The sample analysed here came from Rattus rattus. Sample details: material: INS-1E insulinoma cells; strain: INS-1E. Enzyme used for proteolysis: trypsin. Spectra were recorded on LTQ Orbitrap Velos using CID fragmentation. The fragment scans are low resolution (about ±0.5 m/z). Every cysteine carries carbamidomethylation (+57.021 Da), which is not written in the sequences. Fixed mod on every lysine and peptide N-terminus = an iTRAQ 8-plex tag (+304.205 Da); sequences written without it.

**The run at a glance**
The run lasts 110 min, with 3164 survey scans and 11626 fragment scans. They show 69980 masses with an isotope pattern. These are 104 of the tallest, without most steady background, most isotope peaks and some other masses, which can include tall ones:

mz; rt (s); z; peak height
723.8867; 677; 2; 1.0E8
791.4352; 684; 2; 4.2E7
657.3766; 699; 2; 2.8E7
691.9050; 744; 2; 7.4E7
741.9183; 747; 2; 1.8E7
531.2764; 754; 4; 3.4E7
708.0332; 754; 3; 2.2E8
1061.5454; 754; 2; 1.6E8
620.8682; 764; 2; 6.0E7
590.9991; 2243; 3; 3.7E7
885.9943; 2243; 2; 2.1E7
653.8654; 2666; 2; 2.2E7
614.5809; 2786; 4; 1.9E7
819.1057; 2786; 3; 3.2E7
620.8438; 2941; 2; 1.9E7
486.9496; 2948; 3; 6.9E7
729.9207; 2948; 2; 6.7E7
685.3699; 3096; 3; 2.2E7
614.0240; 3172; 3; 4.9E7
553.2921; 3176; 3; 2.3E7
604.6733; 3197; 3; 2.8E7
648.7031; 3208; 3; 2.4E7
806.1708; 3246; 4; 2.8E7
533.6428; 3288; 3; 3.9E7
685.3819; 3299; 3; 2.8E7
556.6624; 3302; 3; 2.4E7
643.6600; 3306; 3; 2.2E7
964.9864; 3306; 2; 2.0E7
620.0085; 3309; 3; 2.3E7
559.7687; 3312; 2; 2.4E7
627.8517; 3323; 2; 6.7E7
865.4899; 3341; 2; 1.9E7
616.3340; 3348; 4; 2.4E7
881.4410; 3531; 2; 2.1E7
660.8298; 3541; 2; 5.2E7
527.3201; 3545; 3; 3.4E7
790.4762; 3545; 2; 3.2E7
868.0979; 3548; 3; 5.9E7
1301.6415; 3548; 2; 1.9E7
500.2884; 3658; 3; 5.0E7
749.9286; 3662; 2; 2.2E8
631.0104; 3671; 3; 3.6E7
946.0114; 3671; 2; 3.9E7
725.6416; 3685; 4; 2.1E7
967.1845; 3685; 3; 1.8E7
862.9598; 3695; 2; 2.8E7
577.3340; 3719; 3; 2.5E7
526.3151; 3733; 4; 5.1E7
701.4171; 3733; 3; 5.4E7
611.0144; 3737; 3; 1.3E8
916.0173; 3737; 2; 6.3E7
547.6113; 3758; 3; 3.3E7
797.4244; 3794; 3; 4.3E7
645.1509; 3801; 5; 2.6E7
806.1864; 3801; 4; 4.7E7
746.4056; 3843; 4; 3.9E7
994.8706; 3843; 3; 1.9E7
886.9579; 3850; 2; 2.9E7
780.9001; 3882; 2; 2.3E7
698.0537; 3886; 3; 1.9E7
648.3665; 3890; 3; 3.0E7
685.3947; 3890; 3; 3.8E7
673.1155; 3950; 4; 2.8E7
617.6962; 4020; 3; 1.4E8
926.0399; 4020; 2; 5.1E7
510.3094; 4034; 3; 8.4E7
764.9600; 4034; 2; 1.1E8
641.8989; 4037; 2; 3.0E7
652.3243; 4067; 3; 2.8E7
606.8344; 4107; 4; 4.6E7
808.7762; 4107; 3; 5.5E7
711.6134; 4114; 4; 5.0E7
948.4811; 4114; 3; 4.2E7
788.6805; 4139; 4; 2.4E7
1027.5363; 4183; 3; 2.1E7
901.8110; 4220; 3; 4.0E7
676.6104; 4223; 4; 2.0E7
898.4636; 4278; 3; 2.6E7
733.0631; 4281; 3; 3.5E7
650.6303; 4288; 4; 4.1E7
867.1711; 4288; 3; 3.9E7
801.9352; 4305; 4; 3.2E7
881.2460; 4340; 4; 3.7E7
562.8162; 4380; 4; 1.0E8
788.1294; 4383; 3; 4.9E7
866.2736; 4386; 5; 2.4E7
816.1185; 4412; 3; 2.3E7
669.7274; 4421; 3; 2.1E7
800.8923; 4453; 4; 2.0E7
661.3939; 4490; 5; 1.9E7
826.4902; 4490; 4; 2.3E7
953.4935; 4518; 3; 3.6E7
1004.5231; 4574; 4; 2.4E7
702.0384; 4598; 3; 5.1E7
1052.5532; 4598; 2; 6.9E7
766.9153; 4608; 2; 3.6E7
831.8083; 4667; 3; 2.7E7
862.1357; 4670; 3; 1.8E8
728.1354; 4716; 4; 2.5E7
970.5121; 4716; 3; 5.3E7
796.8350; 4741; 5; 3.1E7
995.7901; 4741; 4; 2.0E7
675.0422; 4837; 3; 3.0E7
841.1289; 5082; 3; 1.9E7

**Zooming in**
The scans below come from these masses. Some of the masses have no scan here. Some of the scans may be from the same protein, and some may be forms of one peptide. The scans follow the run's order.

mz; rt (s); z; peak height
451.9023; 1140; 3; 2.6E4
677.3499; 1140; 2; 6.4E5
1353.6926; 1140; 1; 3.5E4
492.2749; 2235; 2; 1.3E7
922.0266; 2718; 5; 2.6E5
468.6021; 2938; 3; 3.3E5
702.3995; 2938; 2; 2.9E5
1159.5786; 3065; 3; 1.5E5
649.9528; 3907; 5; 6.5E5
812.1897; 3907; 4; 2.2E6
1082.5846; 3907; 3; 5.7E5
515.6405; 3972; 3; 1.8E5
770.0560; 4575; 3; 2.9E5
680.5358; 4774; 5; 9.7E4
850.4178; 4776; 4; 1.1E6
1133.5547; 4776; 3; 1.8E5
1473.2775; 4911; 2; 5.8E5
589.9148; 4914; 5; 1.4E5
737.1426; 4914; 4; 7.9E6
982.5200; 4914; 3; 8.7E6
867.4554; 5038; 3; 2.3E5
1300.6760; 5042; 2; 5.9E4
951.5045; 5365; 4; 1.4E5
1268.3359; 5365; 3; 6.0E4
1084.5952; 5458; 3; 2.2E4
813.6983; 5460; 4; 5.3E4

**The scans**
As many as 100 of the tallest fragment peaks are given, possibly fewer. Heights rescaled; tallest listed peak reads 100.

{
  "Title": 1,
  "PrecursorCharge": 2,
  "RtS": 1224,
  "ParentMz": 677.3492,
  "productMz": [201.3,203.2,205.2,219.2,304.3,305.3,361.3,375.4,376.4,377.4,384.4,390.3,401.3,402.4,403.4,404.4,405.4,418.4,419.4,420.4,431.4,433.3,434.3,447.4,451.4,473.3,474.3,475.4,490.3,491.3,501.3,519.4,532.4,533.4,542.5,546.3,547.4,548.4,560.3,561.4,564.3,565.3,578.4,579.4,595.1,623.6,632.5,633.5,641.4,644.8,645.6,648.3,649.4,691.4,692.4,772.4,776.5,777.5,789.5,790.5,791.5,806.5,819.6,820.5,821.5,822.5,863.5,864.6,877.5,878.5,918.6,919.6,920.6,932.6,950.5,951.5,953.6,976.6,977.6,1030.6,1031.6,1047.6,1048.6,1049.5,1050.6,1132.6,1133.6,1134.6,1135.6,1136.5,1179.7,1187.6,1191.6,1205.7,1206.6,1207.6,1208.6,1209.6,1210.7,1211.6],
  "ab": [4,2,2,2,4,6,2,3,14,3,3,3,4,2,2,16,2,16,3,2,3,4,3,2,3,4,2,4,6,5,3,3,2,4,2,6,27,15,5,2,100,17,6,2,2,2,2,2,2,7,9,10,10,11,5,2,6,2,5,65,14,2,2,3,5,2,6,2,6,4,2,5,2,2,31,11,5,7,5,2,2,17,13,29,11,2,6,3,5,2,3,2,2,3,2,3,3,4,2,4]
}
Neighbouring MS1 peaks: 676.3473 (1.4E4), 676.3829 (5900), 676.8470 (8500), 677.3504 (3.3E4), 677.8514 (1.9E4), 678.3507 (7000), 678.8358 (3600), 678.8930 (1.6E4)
Peptide: VSSPDYPER
How sure: secure
Source protein: 6-phosphofructo-2-kinase/fructose-2,6-bisphosphatase 2 (Pfkfb2, Q9JJH5, Rattus norvegicus)
Interpreted peaks: 304.3: y2+; 376.4: a1+; 384.4: y3-NH3+; 401.3: y3+; 402.4: y3+ isotope; 404.4: b1+; 405.4: b1+ isotope; 473.3: b2-H2O+; 546.3: y4-H2O+; 547.4: y4-NH3+; 560.3: b3-H2O+; 561.4: b3-H2O+ isotope; 564.3: y4+; 565.3: y4+ isotope; 578.4: b3+; 579.4: b3+ isotope; 772.4: b5-H2O+; 776.5: y6+; 777.5: y6+ isotope; 790.5: b5+; 791.5: b5+ isotope; 863.5: y7+; 864.6: y7+ isotope; 950.5: y8+; 951.5: y8+ isotope; 953.6: b6+; 1179.7: b8+

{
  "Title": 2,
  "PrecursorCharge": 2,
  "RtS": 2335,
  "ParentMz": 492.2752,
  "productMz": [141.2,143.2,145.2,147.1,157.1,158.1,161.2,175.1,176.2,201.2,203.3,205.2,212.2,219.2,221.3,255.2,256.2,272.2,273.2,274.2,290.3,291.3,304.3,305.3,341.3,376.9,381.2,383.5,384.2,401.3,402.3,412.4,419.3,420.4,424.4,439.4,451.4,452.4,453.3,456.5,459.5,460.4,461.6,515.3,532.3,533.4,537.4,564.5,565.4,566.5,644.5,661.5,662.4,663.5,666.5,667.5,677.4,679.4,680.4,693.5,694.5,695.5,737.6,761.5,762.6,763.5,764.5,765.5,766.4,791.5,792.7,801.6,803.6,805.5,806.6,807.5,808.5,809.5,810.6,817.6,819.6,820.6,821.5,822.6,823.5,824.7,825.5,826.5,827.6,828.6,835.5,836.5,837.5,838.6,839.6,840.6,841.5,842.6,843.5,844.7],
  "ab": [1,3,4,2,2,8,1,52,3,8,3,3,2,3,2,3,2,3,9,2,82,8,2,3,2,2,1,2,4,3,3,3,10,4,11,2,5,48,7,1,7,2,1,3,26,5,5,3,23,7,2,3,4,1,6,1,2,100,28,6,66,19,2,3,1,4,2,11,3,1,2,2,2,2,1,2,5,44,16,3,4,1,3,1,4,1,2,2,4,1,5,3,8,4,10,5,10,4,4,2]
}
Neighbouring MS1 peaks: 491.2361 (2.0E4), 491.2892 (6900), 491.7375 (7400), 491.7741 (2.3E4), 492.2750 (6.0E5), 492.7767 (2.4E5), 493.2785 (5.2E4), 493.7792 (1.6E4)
Peptide: no confident match

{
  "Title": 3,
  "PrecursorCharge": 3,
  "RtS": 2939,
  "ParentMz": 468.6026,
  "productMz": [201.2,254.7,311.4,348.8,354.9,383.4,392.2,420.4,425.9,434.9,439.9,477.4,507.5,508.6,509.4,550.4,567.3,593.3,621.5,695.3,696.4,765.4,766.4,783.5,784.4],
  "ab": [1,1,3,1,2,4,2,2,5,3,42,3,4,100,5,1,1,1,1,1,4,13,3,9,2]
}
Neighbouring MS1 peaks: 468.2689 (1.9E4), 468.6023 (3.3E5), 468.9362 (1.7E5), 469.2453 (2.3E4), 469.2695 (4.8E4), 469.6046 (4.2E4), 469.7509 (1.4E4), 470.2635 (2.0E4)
Peptide: DFESLGK
How sure: secure
Source protein: Calsyntenin-3 (Clstn3, Q8R553, Rattus norvegicus)
Interpreted peaks: 311.4: y3++; 354.9: y4++; 383.4: b4-H2O++; 439.9: b5-H2O++; 477.4: b6++; 508.6: y2+; 509.4: y2+ isotope; 621.5: y3+; 696.4: b3+; 765.4: b4-H2O+; 766.4: b4-H2O+ isotope; 783.5: b4+; 784.4: b4+ isotope

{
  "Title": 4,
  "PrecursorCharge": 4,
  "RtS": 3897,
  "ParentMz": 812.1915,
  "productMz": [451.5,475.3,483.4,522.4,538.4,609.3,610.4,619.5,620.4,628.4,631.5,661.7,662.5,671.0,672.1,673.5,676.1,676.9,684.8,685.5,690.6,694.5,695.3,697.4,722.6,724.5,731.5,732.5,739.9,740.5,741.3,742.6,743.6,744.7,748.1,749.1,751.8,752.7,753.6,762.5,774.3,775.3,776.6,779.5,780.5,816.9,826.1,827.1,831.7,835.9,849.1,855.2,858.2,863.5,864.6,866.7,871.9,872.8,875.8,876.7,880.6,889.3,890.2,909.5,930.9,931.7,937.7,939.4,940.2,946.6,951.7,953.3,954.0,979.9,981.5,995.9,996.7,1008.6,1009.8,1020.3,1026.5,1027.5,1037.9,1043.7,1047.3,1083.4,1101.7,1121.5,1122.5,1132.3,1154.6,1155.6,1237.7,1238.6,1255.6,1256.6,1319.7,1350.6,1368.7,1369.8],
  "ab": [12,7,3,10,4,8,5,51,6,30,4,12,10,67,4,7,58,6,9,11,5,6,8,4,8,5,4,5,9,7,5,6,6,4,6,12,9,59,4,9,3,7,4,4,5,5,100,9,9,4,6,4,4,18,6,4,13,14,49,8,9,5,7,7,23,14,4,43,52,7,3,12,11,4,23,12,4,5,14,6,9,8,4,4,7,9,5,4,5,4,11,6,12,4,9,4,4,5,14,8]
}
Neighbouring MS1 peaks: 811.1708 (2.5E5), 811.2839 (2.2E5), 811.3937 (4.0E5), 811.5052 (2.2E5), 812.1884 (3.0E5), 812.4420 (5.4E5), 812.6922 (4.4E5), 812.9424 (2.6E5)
Peptide: GIDASDYQTIQVFYPSKDGTK
How sure: secure
Source protein: Prolyl endopeptidase (Prep, O70196, Rattus norvegicus)
Interpreted peaks: 451.5: y1+; 475.3: b2+; 609.3: y3+; 628.4: b9++; 671.0: y7++; 676.1: b10-H2O++; 684.8: b10++; 724.5: y4+; 739.9: b11-H2O++; 749.1: b11++; 752.7: y8++; 826.1: y9++; 863.5: b6+; 864.6: b6+ isotope; 871.9: b13++; 875.8: y10++; 939.4: y11++; 1008.6: b7-H2O+; 1026.5: b7+; 1154.6: b8+; 1155.6: b8+ isotope; 1237.7: b9-H2O+; 1255.6: b9+; 1256.6: b9+ isotope; 1368.7: b10+; 1369.8: b10+ isotope

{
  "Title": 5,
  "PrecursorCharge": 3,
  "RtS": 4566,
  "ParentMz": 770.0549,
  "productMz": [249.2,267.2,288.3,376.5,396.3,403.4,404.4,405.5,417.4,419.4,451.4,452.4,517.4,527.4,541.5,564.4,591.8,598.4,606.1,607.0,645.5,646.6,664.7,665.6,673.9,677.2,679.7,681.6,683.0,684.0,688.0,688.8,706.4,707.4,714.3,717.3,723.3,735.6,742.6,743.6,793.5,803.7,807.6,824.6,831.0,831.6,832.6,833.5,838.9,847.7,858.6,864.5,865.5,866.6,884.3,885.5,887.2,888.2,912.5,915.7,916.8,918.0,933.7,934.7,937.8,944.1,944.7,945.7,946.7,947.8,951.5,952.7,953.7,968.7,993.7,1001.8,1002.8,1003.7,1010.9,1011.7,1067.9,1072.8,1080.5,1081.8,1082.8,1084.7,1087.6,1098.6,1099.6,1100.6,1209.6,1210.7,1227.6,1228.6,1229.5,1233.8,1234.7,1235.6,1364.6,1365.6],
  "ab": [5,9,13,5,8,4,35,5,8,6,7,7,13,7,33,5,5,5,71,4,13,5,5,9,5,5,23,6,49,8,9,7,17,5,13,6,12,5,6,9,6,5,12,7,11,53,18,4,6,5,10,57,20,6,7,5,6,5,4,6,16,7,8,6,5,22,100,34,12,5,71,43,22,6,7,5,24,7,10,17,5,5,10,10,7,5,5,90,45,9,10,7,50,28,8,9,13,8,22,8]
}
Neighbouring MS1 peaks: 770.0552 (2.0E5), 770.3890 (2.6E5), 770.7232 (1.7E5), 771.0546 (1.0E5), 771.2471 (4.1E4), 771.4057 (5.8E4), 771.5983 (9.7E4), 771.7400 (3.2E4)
Peptide: VLQDAIHEFSGTCEELR
How sure: secure
Source protein: Tetratricopeptide repeat domain 21B (Ttc21b, A0A8I6GBB8, Rattus norvegicus)
Interpreted peaks: 288.3: y2+; 404.4: b1+; 405.5: b1+ isotope; 417.4: y3+; 517.4: b2+; 541.5: b7++; 606.1: b8++; 645.5: b3+; 646.6: b3+ isotope; 679.7: b9++; 683.0: y11++; 706.4: y5+; 707.4: y5+ isotope; 723.3: b10++; 743.6: b4-NH3+; 807.6: y6+; 831.6: b5+; 864.5: y7+; 865.5: y7+ isotope; 944.1: y16-H2O++; 944.7: b6+; 945.7: b6+ isotope; 951.5: y8+; 952.7: y8+ isotope; 1010.9: b15++; 1080.5: y9-H2O+; 1081.8: b7+; 1082.8: b7+ isotope; 1098.6: y9+; 1099.6: y9+ isotope; 1227.6: y10+; 1228.6: y10+ isotope; 1364.6: y11+; 1365.6: y11+ isotope

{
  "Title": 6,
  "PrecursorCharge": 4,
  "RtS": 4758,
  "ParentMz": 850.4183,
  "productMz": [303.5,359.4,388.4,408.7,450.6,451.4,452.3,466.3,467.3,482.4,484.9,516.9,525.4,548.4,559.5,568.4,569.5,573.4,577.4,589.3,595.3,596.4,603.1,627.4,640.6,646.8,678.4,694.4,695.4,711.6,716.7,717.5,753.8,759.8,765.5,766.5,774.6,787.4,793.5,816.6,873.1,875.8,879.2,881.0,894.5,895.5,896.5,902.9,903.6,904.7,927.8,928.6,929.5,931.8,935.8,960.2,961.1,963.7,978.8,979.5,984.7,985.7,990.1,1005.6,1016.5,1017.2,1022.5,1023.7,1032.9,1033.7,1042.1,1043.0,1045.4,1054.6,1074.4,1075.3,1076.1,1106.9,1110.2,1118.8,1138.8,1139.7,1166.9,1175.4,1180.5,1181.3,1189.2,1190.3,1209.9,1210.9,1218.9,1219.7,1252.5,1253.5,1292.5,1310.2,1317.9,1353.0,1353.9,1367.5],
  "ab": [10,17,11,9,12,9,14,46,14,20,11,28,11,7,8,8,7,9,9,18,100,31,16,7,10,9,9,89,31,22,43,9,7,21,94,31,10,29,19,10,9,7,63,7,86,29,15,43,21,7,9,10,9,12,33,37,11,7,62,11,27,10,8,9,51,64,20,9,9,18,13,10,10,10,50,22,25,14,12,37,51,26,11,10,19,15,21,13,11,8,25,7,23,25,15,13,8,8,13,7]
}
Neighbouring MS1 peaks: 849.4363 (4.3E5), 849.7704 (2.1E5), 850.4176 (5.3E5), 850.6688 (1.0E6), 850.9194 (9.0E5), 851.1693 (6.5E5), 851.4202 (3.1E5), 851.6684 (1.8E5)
Peptide: M[Oxidation]HQVM[Oxidation]SIEEVERILDETQEAVEYQR
How sure: secure
Source protein: Charged multivesicular body protein 6 (Chmp6, A0A8I6AQ75, Rattus norvegicus)
Interpreted peaks: 359.4: b3++; 452.3: b1+; 466.3: y3+; 467.3: y3+ isotope; 482.4: b5++; 577.4: y4-H2O+; 589.3: b2+; 595.3: y4+; 596.4: y4+ isotope; 694.4: y5+; 695.4: y5+ isotope; 716.7: b15+++; 765.5: y6+; 766.5: y6+ isotope; 816.6: b4+; 875.8: y14++; 879.2: b19+++; 894.5: y7+; 895.5: y7+ isotope; 935.8: b21+++; 960.2: b13++; 963.7: b5+; 978.8: b22+++; 1016.5: b14++; 1022.5: y8+; 1023.7: y8+ isotope; 1074.4: b15++; 1118.8: y18++; 1138.8: b16++; 1175.4: y19++; 1189.2: b17++; 1218.9: y20++; 1253.5: b18++; 1317.9: b19++; 1367.5: y11+

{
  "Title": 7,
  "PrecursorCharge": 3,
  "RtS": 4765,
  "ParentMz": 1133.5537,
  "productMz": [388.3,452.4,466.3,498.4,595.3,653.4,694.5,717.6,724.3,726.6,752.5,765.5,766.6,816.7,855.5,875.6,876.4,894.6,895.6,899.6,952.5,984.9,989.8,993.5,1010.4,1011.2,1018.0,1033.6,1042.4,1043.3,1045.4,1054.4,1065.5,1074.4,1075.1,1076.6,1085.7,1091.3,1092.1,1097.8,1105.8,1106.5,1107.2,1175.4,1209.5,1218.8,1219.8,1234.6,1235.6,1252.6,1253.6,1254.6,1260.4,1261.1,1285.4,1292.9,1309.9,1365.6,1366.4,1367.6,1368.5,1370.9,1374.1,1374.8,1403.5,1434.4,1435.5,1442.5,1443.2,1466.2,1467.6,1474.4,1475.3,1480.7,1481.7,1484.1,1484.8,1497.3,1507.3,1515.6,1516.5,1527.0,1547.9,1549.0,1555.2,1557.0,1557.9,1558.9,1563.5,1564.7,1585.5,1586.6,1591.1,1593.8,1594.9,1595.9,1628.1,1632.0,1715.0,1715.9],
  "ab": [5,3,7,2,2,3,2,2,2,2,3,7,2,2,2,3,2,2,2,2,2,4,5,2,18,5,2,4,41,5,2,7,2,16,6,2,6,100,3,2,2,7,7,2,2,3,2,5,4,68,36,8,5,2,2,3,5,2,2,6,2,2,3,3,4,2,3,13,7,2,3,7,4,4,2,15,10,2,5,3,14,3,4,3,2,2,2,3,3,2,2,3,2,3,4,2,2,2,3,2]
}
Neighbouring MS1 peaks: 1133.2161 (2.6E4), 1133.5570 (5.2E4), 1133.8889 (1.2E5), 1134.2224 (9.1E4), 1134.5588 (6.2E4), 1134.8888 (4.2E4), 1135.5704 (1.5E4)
The same neutral mass as scan 6, in a different charge state and at about the same time. Recurring here: scan 6's b15++, y3+, y5+, y6+, y11+, y14++, y19++ and y20++.
Peptide: M[Oxidation]HQVM[Oxidation]SIEEVERILDETQEAVEYQR
How sure: secure
Source protein: Charged multivesicular body protein 6 (Chmp6, A0A8I6AQ75, Rattus norvegicus)
Interpreted peaks: 452.4: b1+; 466.3: y3+; 694.5: y5+; 765.5: y6+; 766.6: y6+ isotope; 875.6: y14++; 989.8: y16++; 1074.4: b15++; 1106.5: y9-NH3+; 1175.4: y19++; 1218.8: y20++; 1234.6: y10-H2O+; 1252.6: y10+; 1253.6: y10+ isotope; 1367.6: y11+; 1368.5: y11+ isotope; 1474.4: y24++; 1480.7: y12+; 1481.7: y12+ isotope; 1593.8: y13+

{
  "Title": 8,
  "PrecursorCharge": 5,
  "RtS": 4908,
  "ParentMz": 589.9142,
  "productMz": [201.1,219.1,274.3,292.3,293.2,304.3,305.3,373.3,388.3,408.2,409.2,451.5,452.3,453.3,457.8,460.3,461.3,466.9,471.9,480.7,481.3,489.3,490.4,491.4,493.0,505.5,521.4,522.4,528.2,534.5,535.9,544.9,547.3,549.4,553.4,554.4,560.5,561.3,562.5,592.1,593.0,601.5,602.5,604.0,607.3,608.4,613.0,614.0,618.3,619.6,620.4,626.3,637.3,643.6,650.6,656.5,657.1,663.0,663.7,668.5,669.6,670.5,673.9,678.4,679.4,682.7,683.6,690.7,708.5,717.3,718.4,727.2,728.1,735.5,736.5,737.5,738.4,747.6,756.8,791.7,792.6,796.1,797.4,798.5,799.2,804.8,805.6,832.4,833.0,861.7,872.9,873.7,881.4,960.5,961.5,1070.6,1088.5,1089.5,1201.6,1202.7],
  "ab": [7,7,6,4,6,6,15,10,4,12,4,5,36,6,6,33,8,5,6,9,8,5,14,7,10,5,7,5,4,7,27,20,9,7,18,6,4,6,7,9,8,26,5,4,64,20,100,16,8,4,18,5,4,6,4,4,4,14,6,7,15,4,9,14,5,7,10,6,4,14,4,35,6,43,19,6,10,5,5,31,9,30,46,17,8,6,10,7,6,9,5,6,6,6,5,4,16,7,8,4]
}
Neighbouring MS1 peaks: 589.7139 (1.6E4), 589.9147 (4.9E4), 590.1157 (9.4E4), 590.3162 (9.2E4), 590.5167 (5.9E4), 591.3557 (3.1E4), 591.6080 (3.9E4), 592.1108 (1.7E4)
Peptide: FTDEYQLYEDIGKGAFSVVR
How sure: secure
Source protein: calcium/calmodulin-dependent protein kinase (Camk2b, A0A8I5ZX82, Rattus norvegicus)
Interpreted peaks: 274.3: y2+; 373.3: y3+; 452.3: b1+; 453.3: b1+ isotope; 460.3: y4+; 461.3: y4+ isotope; 544.9: b6++; 553.4: b2+; 554.4: b2+ isotope; 601.5: b7++; 607.3: y5+; 608.4: y5+ isotope; 613.0: y9++; 620.4: y14+++; 663.0: y15+++; 668.5: b3+; 669.6: y10++; 678.4: y6+; 679.4: y6+ isotope; 717.3: y16+++ or y7-H2O+; 727.2: y11++; 735.5: y7+; 736.5: y7+ isotope; 791.7: y12++; 796.1: b10-H2O++; 797.4: b4+; 798.5: b4+ isotope; 861.7: b11++; 960.5: b5+; 961.5: b5+ isotope; 1088.5: b6+; 1089.5: b6+ isotope; 1201.6: b7+; 1202.7: b7+ isotope

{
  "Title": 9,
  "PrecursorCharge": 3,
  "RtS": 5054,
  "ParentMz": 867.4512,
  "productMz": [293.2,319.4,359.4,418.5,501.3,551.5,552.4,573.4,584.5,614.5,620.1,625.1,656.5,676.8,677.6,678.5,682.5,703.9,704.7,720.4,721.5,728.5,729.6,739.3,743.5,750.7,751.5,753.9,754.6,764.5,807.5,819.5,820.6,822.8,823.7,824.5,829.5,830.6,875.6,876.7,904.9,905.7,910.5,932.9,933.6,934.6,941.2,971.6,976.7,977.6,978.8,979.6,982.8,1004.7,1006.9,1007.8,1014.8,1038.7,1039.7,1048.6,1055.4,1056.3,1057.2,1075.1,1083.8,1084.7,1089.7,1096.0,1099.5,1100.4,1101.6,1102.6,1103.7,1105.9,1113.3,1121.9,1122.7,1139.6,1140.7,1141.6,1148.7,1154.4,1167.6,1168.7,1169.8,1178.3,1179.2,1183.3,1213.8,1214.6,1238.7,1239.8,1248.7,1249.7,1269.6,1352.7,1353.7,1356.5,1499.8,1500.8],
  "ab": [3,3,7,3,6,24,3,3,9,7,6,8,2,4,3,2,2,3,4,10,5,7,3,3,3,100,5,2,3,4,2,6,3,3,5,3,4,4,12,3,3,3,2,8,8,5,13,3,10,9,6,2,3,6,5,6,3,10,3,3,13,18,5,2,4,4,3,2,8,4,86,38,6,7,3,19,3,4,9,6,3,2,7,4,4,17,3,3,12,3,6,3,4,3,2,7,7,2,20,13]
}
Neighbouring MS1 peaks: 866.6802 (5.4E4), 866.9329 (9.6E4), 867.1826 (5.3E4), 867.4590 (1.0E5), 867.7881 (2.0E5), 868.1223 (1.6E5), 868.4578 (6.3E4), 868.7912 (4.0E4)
Peptide: PVLNFYEANFPANVM[Oxidation]DVIAR
How sure: secure
Source protein: Probable ATP-dependent RNA helicase DDX5 (Ddx5, A0A8I6G4Y3, Rattus norvegicus)
Interpreted peaks: 359.4: y3+; 501.3: b2+; 551.5: y10++; 573.4: y5+; 584.5: b7++; 614.5: b3+; 625.1: y11++; 720.4: y6+; 721.5: y6+ isotope; 728.5: b4+; 729.6: b4+ isotope; 750.7: b10++; 819.5: y7+; 820.6: y7+ isotope; 875.6: b5+; 876.7: b5+ isotope; 933.6: y8+; 934.6: y8+ isotope; 941.2: b14++; 1004.7: y9+; 1038.7: b6+; 1039.7: b6+ isotope; 1101.6: y10+; 1102.6: y10+ isotope; 1121.9: b17++; 1167.6: b7+; 1168.7: b7+ isotope; 1178.3: b18++; 1213.8: b19++; 1238.7: b8+; 1239.8: b8+ isotope; 1248.7: y11+; 1249.7: y11+ isotope; 1352.7: b9+; 1353.7: b9+ isotope; 1499.8: b10+; 1500.8: b10+ isotope

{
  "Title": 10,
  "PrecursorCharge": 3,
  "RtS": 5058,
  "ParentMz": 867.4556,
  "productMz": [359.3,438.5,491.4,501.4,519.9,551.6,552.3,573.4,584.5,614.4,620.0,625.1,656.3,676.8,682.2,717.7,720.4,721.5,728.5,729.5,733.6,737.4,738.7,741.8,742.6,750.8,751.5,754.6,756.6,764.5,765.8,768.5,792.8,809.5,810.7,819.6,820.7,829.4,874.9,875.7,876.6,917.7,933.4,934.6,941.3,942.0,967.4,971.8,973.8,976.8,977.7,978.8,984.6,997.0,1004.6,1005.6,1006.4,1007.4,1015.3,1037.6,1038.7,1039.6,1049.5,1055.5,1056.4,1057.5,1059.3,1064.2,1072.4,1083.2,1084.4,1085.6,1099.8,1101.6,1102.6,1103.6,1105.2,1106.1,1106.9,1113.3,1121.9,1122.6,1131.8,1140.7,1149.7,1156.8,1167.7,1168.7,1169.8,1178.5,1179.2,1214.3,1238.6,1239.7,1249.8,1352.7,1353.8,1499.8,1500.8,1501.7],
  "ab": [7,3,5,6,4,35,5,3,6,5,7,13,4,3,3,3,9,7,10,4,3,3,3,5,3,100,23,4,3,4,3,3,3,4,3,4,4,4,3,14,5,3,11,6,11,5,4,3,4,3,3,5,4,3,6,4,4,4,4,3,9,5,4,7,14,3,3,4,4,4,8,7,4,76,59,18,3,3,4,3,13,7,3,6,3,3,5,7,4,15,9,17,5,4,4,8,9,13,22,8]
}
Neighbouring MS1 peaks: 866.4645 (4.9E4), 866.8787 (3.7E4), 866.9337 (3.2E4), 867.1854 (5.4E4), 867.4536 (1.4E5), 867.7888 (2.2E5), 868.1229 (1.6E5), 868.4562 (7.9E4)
Same precursor as scan 9 and at about the same time. The peaks in common include scan 9's y5+, y6+, y7+, y8+, y9+, y10+, y10++ and y11++.
Peptide: PVLNFYEANFPANVM[Oxidation]DVIAR
How sure: secure
Source protein: Probable ATP-dependent RNA helicase DDX5 (Ddx5, A0A8I6G4Y3, Rattus norvegicus)
Interpreted peaks: 359.3: y3+; 501.4: b2+; 551.6: y10++; 573.4: y5+; 614.4: b3+; 625.1: y11++; 720.4: y6+; 728.5: b4+; 729.5: b4+ isotope; 750.8: b10++; 819.6: y7+; 875.7: b5+; 876.6: b5+ isotope; 933.4: y8+; 941.3: b14++; 1004.6: y9+; 1038.7: b6+; 1039.6: b6+ isotope; 1101.6: y10+; 1102.6: y10+ isotope; 1121.9: b17++; 1149.7: b7-H2O+; 1167.7: b7+; 1178.5: b18++; 1352.7: b9+; 1499.8: b10+

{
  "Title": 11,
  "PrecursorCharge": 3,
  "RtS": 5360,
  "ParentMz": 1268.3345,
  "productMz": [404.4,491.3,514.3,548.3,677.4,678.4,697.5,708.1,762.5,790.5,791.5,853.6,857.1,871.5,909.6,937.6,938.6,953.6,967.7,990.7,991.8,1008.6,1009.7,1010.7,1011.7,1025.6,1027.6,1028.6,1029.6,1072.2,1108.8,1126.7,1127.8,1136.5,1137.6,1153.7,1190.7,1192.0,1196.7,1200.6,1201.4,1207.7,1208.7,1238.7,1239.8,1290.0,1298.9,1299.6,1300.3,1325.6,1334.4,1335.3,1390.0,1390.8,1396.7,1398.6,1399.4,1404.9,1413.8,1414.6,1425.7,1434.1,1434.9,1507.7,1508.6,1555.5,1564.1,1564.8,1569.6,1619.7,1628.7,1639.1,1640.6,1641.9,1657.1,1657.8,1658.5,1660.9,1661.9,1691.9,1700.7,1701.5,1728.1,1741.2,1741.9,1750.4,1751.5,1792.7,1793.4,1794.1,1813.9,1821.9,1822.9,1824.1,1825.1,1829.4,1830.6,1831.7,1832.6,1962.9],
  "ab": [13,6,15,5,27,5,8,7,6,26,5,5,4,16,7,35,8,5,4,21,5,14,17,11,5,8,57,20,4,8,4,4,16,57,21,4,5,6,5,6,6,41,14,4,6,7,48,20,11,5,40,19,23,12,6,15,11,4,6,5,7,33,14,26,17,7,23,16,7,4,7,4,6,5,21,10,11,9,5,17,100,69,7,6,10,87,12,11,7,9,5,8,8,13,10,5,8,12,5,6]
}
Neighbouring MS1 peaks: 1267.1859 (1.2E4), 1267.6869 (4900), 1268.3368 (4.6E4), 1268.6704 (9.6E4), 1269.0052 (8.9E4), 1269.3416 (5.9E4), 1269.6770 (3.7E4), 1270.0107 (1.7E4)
Peptide: VSGELFAQAPVEQYPGIAVETVADSSRYFVIR
How sure: secure
Source protein: Adaptin ear-binding coat-associated protein 1 (Necap1, P69682, Rattus norvegicus)
Interpreted peaks: 404.4: b1+; 491.3: b2+; 514.3: y8++; 548.3: b3+; 677.4: b4+; 678.4: b4+ isotope; 697.5: y5+; 762.5: a5+; 790.5: b5+; 791.5: b5+ isotope; 853.6: y6+; 857.1: y15++; 909.6: a6+; 937.6: b6+; 938.6: b6+ isotope; 990.7: y18++; 1008.6: b7+; 1009.7: y8-H2O+; 1010.7: y8-H2O+ isotope; 1027.6: y8+; 1028.6: y8+ isotope; 1072.2: y19++; 1136.5: y20++ or b8+; 1190.7: b9-NH3+; 1196.7: y10-NH3+; 1207.7: b9+; 1208.7: b9+ isotope; 1298.9: y23++; 1334.4: y24++; 1398.6: y25++; 1413.8: y12+; 1414.6: y12+ isotope; 1434.1: y26++; 1507.7: y27++; 1564.1: y28++; 1641.9: y14+; 1657.1: y30++; 1660.9: b13+; 1661.9: b13+ isotope; 1700.7: y31++; 1824.1: b14+; 1825.1: b14+ isotope

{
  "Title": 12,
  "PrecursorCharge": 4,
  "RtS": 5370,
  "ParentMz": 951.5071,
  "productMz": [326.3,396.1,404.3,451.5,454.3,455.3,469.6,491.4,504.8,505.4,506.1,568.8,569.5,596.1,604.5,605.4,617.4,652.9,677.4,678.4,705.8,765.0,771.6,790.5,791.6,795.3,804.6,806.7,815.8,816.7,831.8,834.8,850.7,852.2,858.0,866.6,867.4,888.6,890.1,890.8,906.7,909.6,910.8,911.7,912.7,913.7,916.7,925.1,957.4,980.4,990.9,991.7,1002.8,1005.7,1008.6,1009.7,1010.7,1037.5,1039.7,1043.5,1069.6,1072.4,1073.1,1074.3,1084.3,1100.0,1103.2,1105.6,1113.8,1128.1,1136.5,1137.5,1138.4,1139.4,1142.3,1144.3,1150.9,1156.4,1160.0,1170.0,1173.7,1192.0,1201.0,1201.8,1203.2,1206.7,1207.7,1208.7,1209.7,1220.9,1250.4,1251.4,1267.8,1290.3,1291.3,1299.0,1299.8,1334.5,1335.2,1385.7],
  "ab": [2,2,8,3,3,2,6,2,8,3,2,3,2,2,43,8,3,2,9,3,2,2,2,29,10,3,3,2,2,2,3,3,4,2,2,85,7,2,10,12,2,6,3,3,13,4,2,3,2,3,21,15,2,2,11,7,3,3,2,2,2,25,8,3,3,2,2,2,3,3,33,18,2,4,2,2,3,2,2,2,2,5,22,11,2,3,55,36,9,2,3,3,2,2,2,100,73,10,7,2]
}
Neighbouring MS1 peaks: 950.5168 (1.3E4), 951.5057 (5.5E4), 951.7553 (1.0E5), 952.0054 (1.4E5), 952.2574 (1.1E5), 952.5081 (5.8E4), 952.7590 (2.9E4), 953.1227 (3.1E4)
Same neutral mass as scan 11, in a different charge state and at about the same time. Shared peaks include scan 11's b4+, b5+, b7+, b9+, y18++, y19++, y23++ and y24++.
Peptide: VSGELFAQAPVEQYPGIAVETVADSSRYFVIR
How sure: probable
Source protein: Adaptin ear-binding coat-associated protein 1 (Necap1, P69682, Rattus norvegicus)
Interpreted peaks: 404.3: b1+; 491.4: b2+; 604.5: b9++; 677.4: b4+; 678.4: b4+ isotope; 790.5: b5+; 791.6: b5+ isotope; 866.6: y23+++; 890.1: y24+++; 912.7: b14++; 990.9: y18++; 1008.6: b7+; 1009.7: b7+ isotope; 1072.4: y19++; 1136.5: y20++; 1201.0: y21++; 1207.7: b9+; 1208.7: b9+ isotope; 1250.4: y22++; 1299.0: y23++; 1334.5: y24++

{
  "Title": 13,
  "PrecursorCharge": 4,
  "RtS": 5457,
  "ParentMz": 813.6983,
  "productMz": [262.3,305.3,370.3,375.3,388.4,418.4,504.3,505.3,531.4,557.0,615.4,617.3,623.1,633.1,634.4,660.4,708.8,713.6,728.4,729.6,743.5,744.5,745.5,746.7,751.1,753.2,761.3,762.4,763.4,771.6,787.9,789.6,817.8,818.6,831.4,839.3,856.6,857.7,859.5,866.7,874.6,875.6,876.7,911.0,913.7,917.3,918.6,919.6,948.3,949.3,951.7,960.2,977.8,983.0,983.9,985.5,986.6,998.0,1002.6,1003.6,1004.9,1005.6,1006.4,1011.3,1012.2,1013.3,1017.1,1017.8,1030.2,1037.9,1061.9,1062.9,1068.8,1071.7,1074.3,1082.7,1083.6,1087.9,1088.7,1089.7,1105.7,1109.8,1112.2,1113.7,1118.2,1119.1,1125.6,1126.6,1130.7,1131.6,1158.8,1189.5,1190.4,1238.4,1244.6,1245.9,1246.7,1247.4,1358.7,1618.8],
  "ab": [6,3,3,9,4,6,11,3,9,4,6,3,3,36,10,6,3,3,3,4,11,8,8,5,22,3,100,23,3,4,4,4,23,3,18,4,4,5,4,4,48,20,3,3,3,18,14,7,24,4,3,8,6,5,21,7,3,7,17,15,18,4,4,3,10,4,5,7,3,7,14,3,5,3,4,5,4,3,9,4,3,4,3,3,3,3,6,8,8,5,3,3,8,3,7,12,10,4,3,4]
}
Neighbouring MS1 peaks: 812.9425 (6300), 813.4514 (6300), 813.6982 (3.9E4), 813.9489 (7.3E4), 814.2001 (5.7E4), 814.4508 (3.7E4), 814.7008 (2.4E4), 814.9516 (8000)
Peptide: LLEEEVAKINM[Oxidation]LNQQIQEELSR
How sure: secure
Source protein: Golgin B1 (Golgb1, G3V6A8, Rattus norvegicus)
Interpreted peaks: 262.3: y2+; 375.3: y3+; 418.4: b1+; 504.3: y4+; 505.3: y4+ isotope; 531.4: b2+; 615.4: y5-H2O+; 633.1: y5+; 660.4: b3+; 743.5: y6-H2O+; 753.2: y12++; 761.3: y6+; 762.4: y6+ isotope; 771.6: b4-H2O+; 789.6: b4+; 817.8: b9++; 866.7: y14++; 874.6: y7+; 875.6: y7+ isotope; 918.6: b5+; 919.6: b5+ isotope; 948.3: b11++; 1002.6: y8+; 1004.9: b12++; 1017.8: b6+; 1061.9: b13++; 1082.7: y15++; 1088.7: b7+; 1089.7: b7+ isotope; 1118.2: y16++; 1130.7: y9+; 1131.6: y9+ isotope; 1244.6: y10+; 1618.8: y13+

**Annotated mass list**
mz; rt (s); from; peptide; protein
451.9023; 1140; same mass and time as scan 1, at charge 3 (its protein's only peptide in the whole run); VSSPDYPER; Pfkfb2 (rests on one peptide)
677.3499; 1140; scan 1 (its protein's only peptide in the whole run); VSSPDYPER; Pfkfb2 (rests on one peptide)
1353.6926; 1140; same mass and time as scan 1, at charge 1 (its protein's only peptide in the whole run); VSSPDYPER; Pfkfb2 (rests on one peptide)
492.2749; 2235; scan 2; no label; -
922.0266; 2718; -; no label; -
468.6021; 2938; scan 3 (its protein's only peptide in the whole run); DFESLGK; Clstn3 (rests on one peptide)
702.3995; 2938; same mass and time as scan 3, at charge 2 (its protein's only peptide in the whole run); DFESLGK; Clstn3 (rests on one peptide)
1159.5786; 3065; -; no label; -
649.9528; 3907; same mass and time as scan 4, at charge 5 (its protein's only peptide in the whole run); GIDASDYQTIQVFYPSKDGTK; Prep (rests on one peptide)
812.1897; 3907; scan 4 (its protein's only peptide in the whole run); GIDASDYQTIQVFYPSKDGTK; Prep (rests on one peptide)
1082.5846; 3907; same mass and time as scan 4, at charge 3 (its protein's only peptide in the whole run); GIDASDYQTIQVFYPSKDGTK; Prep (rests on one peptide)
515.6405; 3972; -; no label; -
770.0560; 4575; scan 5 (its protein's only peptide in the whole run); VLQDAIHEFSGTCEELR; Ttc21b (rests on one peptide)
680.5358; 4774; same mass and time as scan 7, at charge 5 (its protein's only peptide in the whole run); M[Oxidation]HQVM[Oxidation]SIEEVERILDETQEAVEYQR; Chmp6 (rests on one peptide)
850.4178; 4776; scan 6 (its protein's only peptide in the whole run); M[Oxidation]HQVM[Oxidation]SIEEVERILDETQEAVEYQR; Chmp6 (rests on one peptide)
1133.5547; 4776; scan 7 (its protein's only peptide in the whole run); M[Oxidation]HQVM[Oxidation]SIEEVERILDETQEAVEYQR; Chmp6 (rests on one peptide)
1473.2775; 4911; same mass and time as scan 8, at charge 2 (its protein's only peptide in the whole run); FTDEYQLYEDIGKGAFSVVR; Camk2b (rests on one peptide)
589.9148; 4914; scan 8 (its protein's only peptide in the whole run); FTDEYQLYEDIGKGAFSVVR; Camk2b (rests on one peptide)
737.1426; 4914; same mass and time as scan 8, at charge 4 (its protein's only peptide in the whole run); FTDEYQLYEDIGKGAFSVVR; Camk2b (rests on one peptide)
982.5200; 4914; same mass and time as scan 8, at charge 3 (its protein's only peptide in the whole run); FTDEYQLYEDIGKGAFSVVR; Camk2b (rests on one peptide)
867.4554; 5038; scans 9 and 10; PVLNFYEANFPANVM[Oxidation]DVIAR; Ddx5
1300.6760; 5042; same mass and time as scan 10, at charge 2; PVLNFYEANFPANVM[Oxidation]DVIAR; Ddx5
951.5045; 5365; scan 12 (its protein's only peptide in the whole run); VSGELFAQAPVEQYPGIAVETVADSSRYFVIR; Necap1 (rests on one peptide)
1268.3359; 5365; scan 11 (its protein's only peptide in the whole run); VSGELFAQAPVEQYPGIAVETVADSSRYFVIR; Necap1 (rests on one peptide)
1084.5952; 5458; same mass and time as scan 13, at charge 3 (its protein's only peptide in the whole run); LLEEEVAKINM[Oxidation]LNQQIQEELSR; Golgb1 (rests on one peptide)
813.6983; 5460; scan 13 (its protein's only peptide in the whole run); LLEEEVAKINM[Oxidation]LNQQIQEELSR; Golgb1 (rests on one peptide)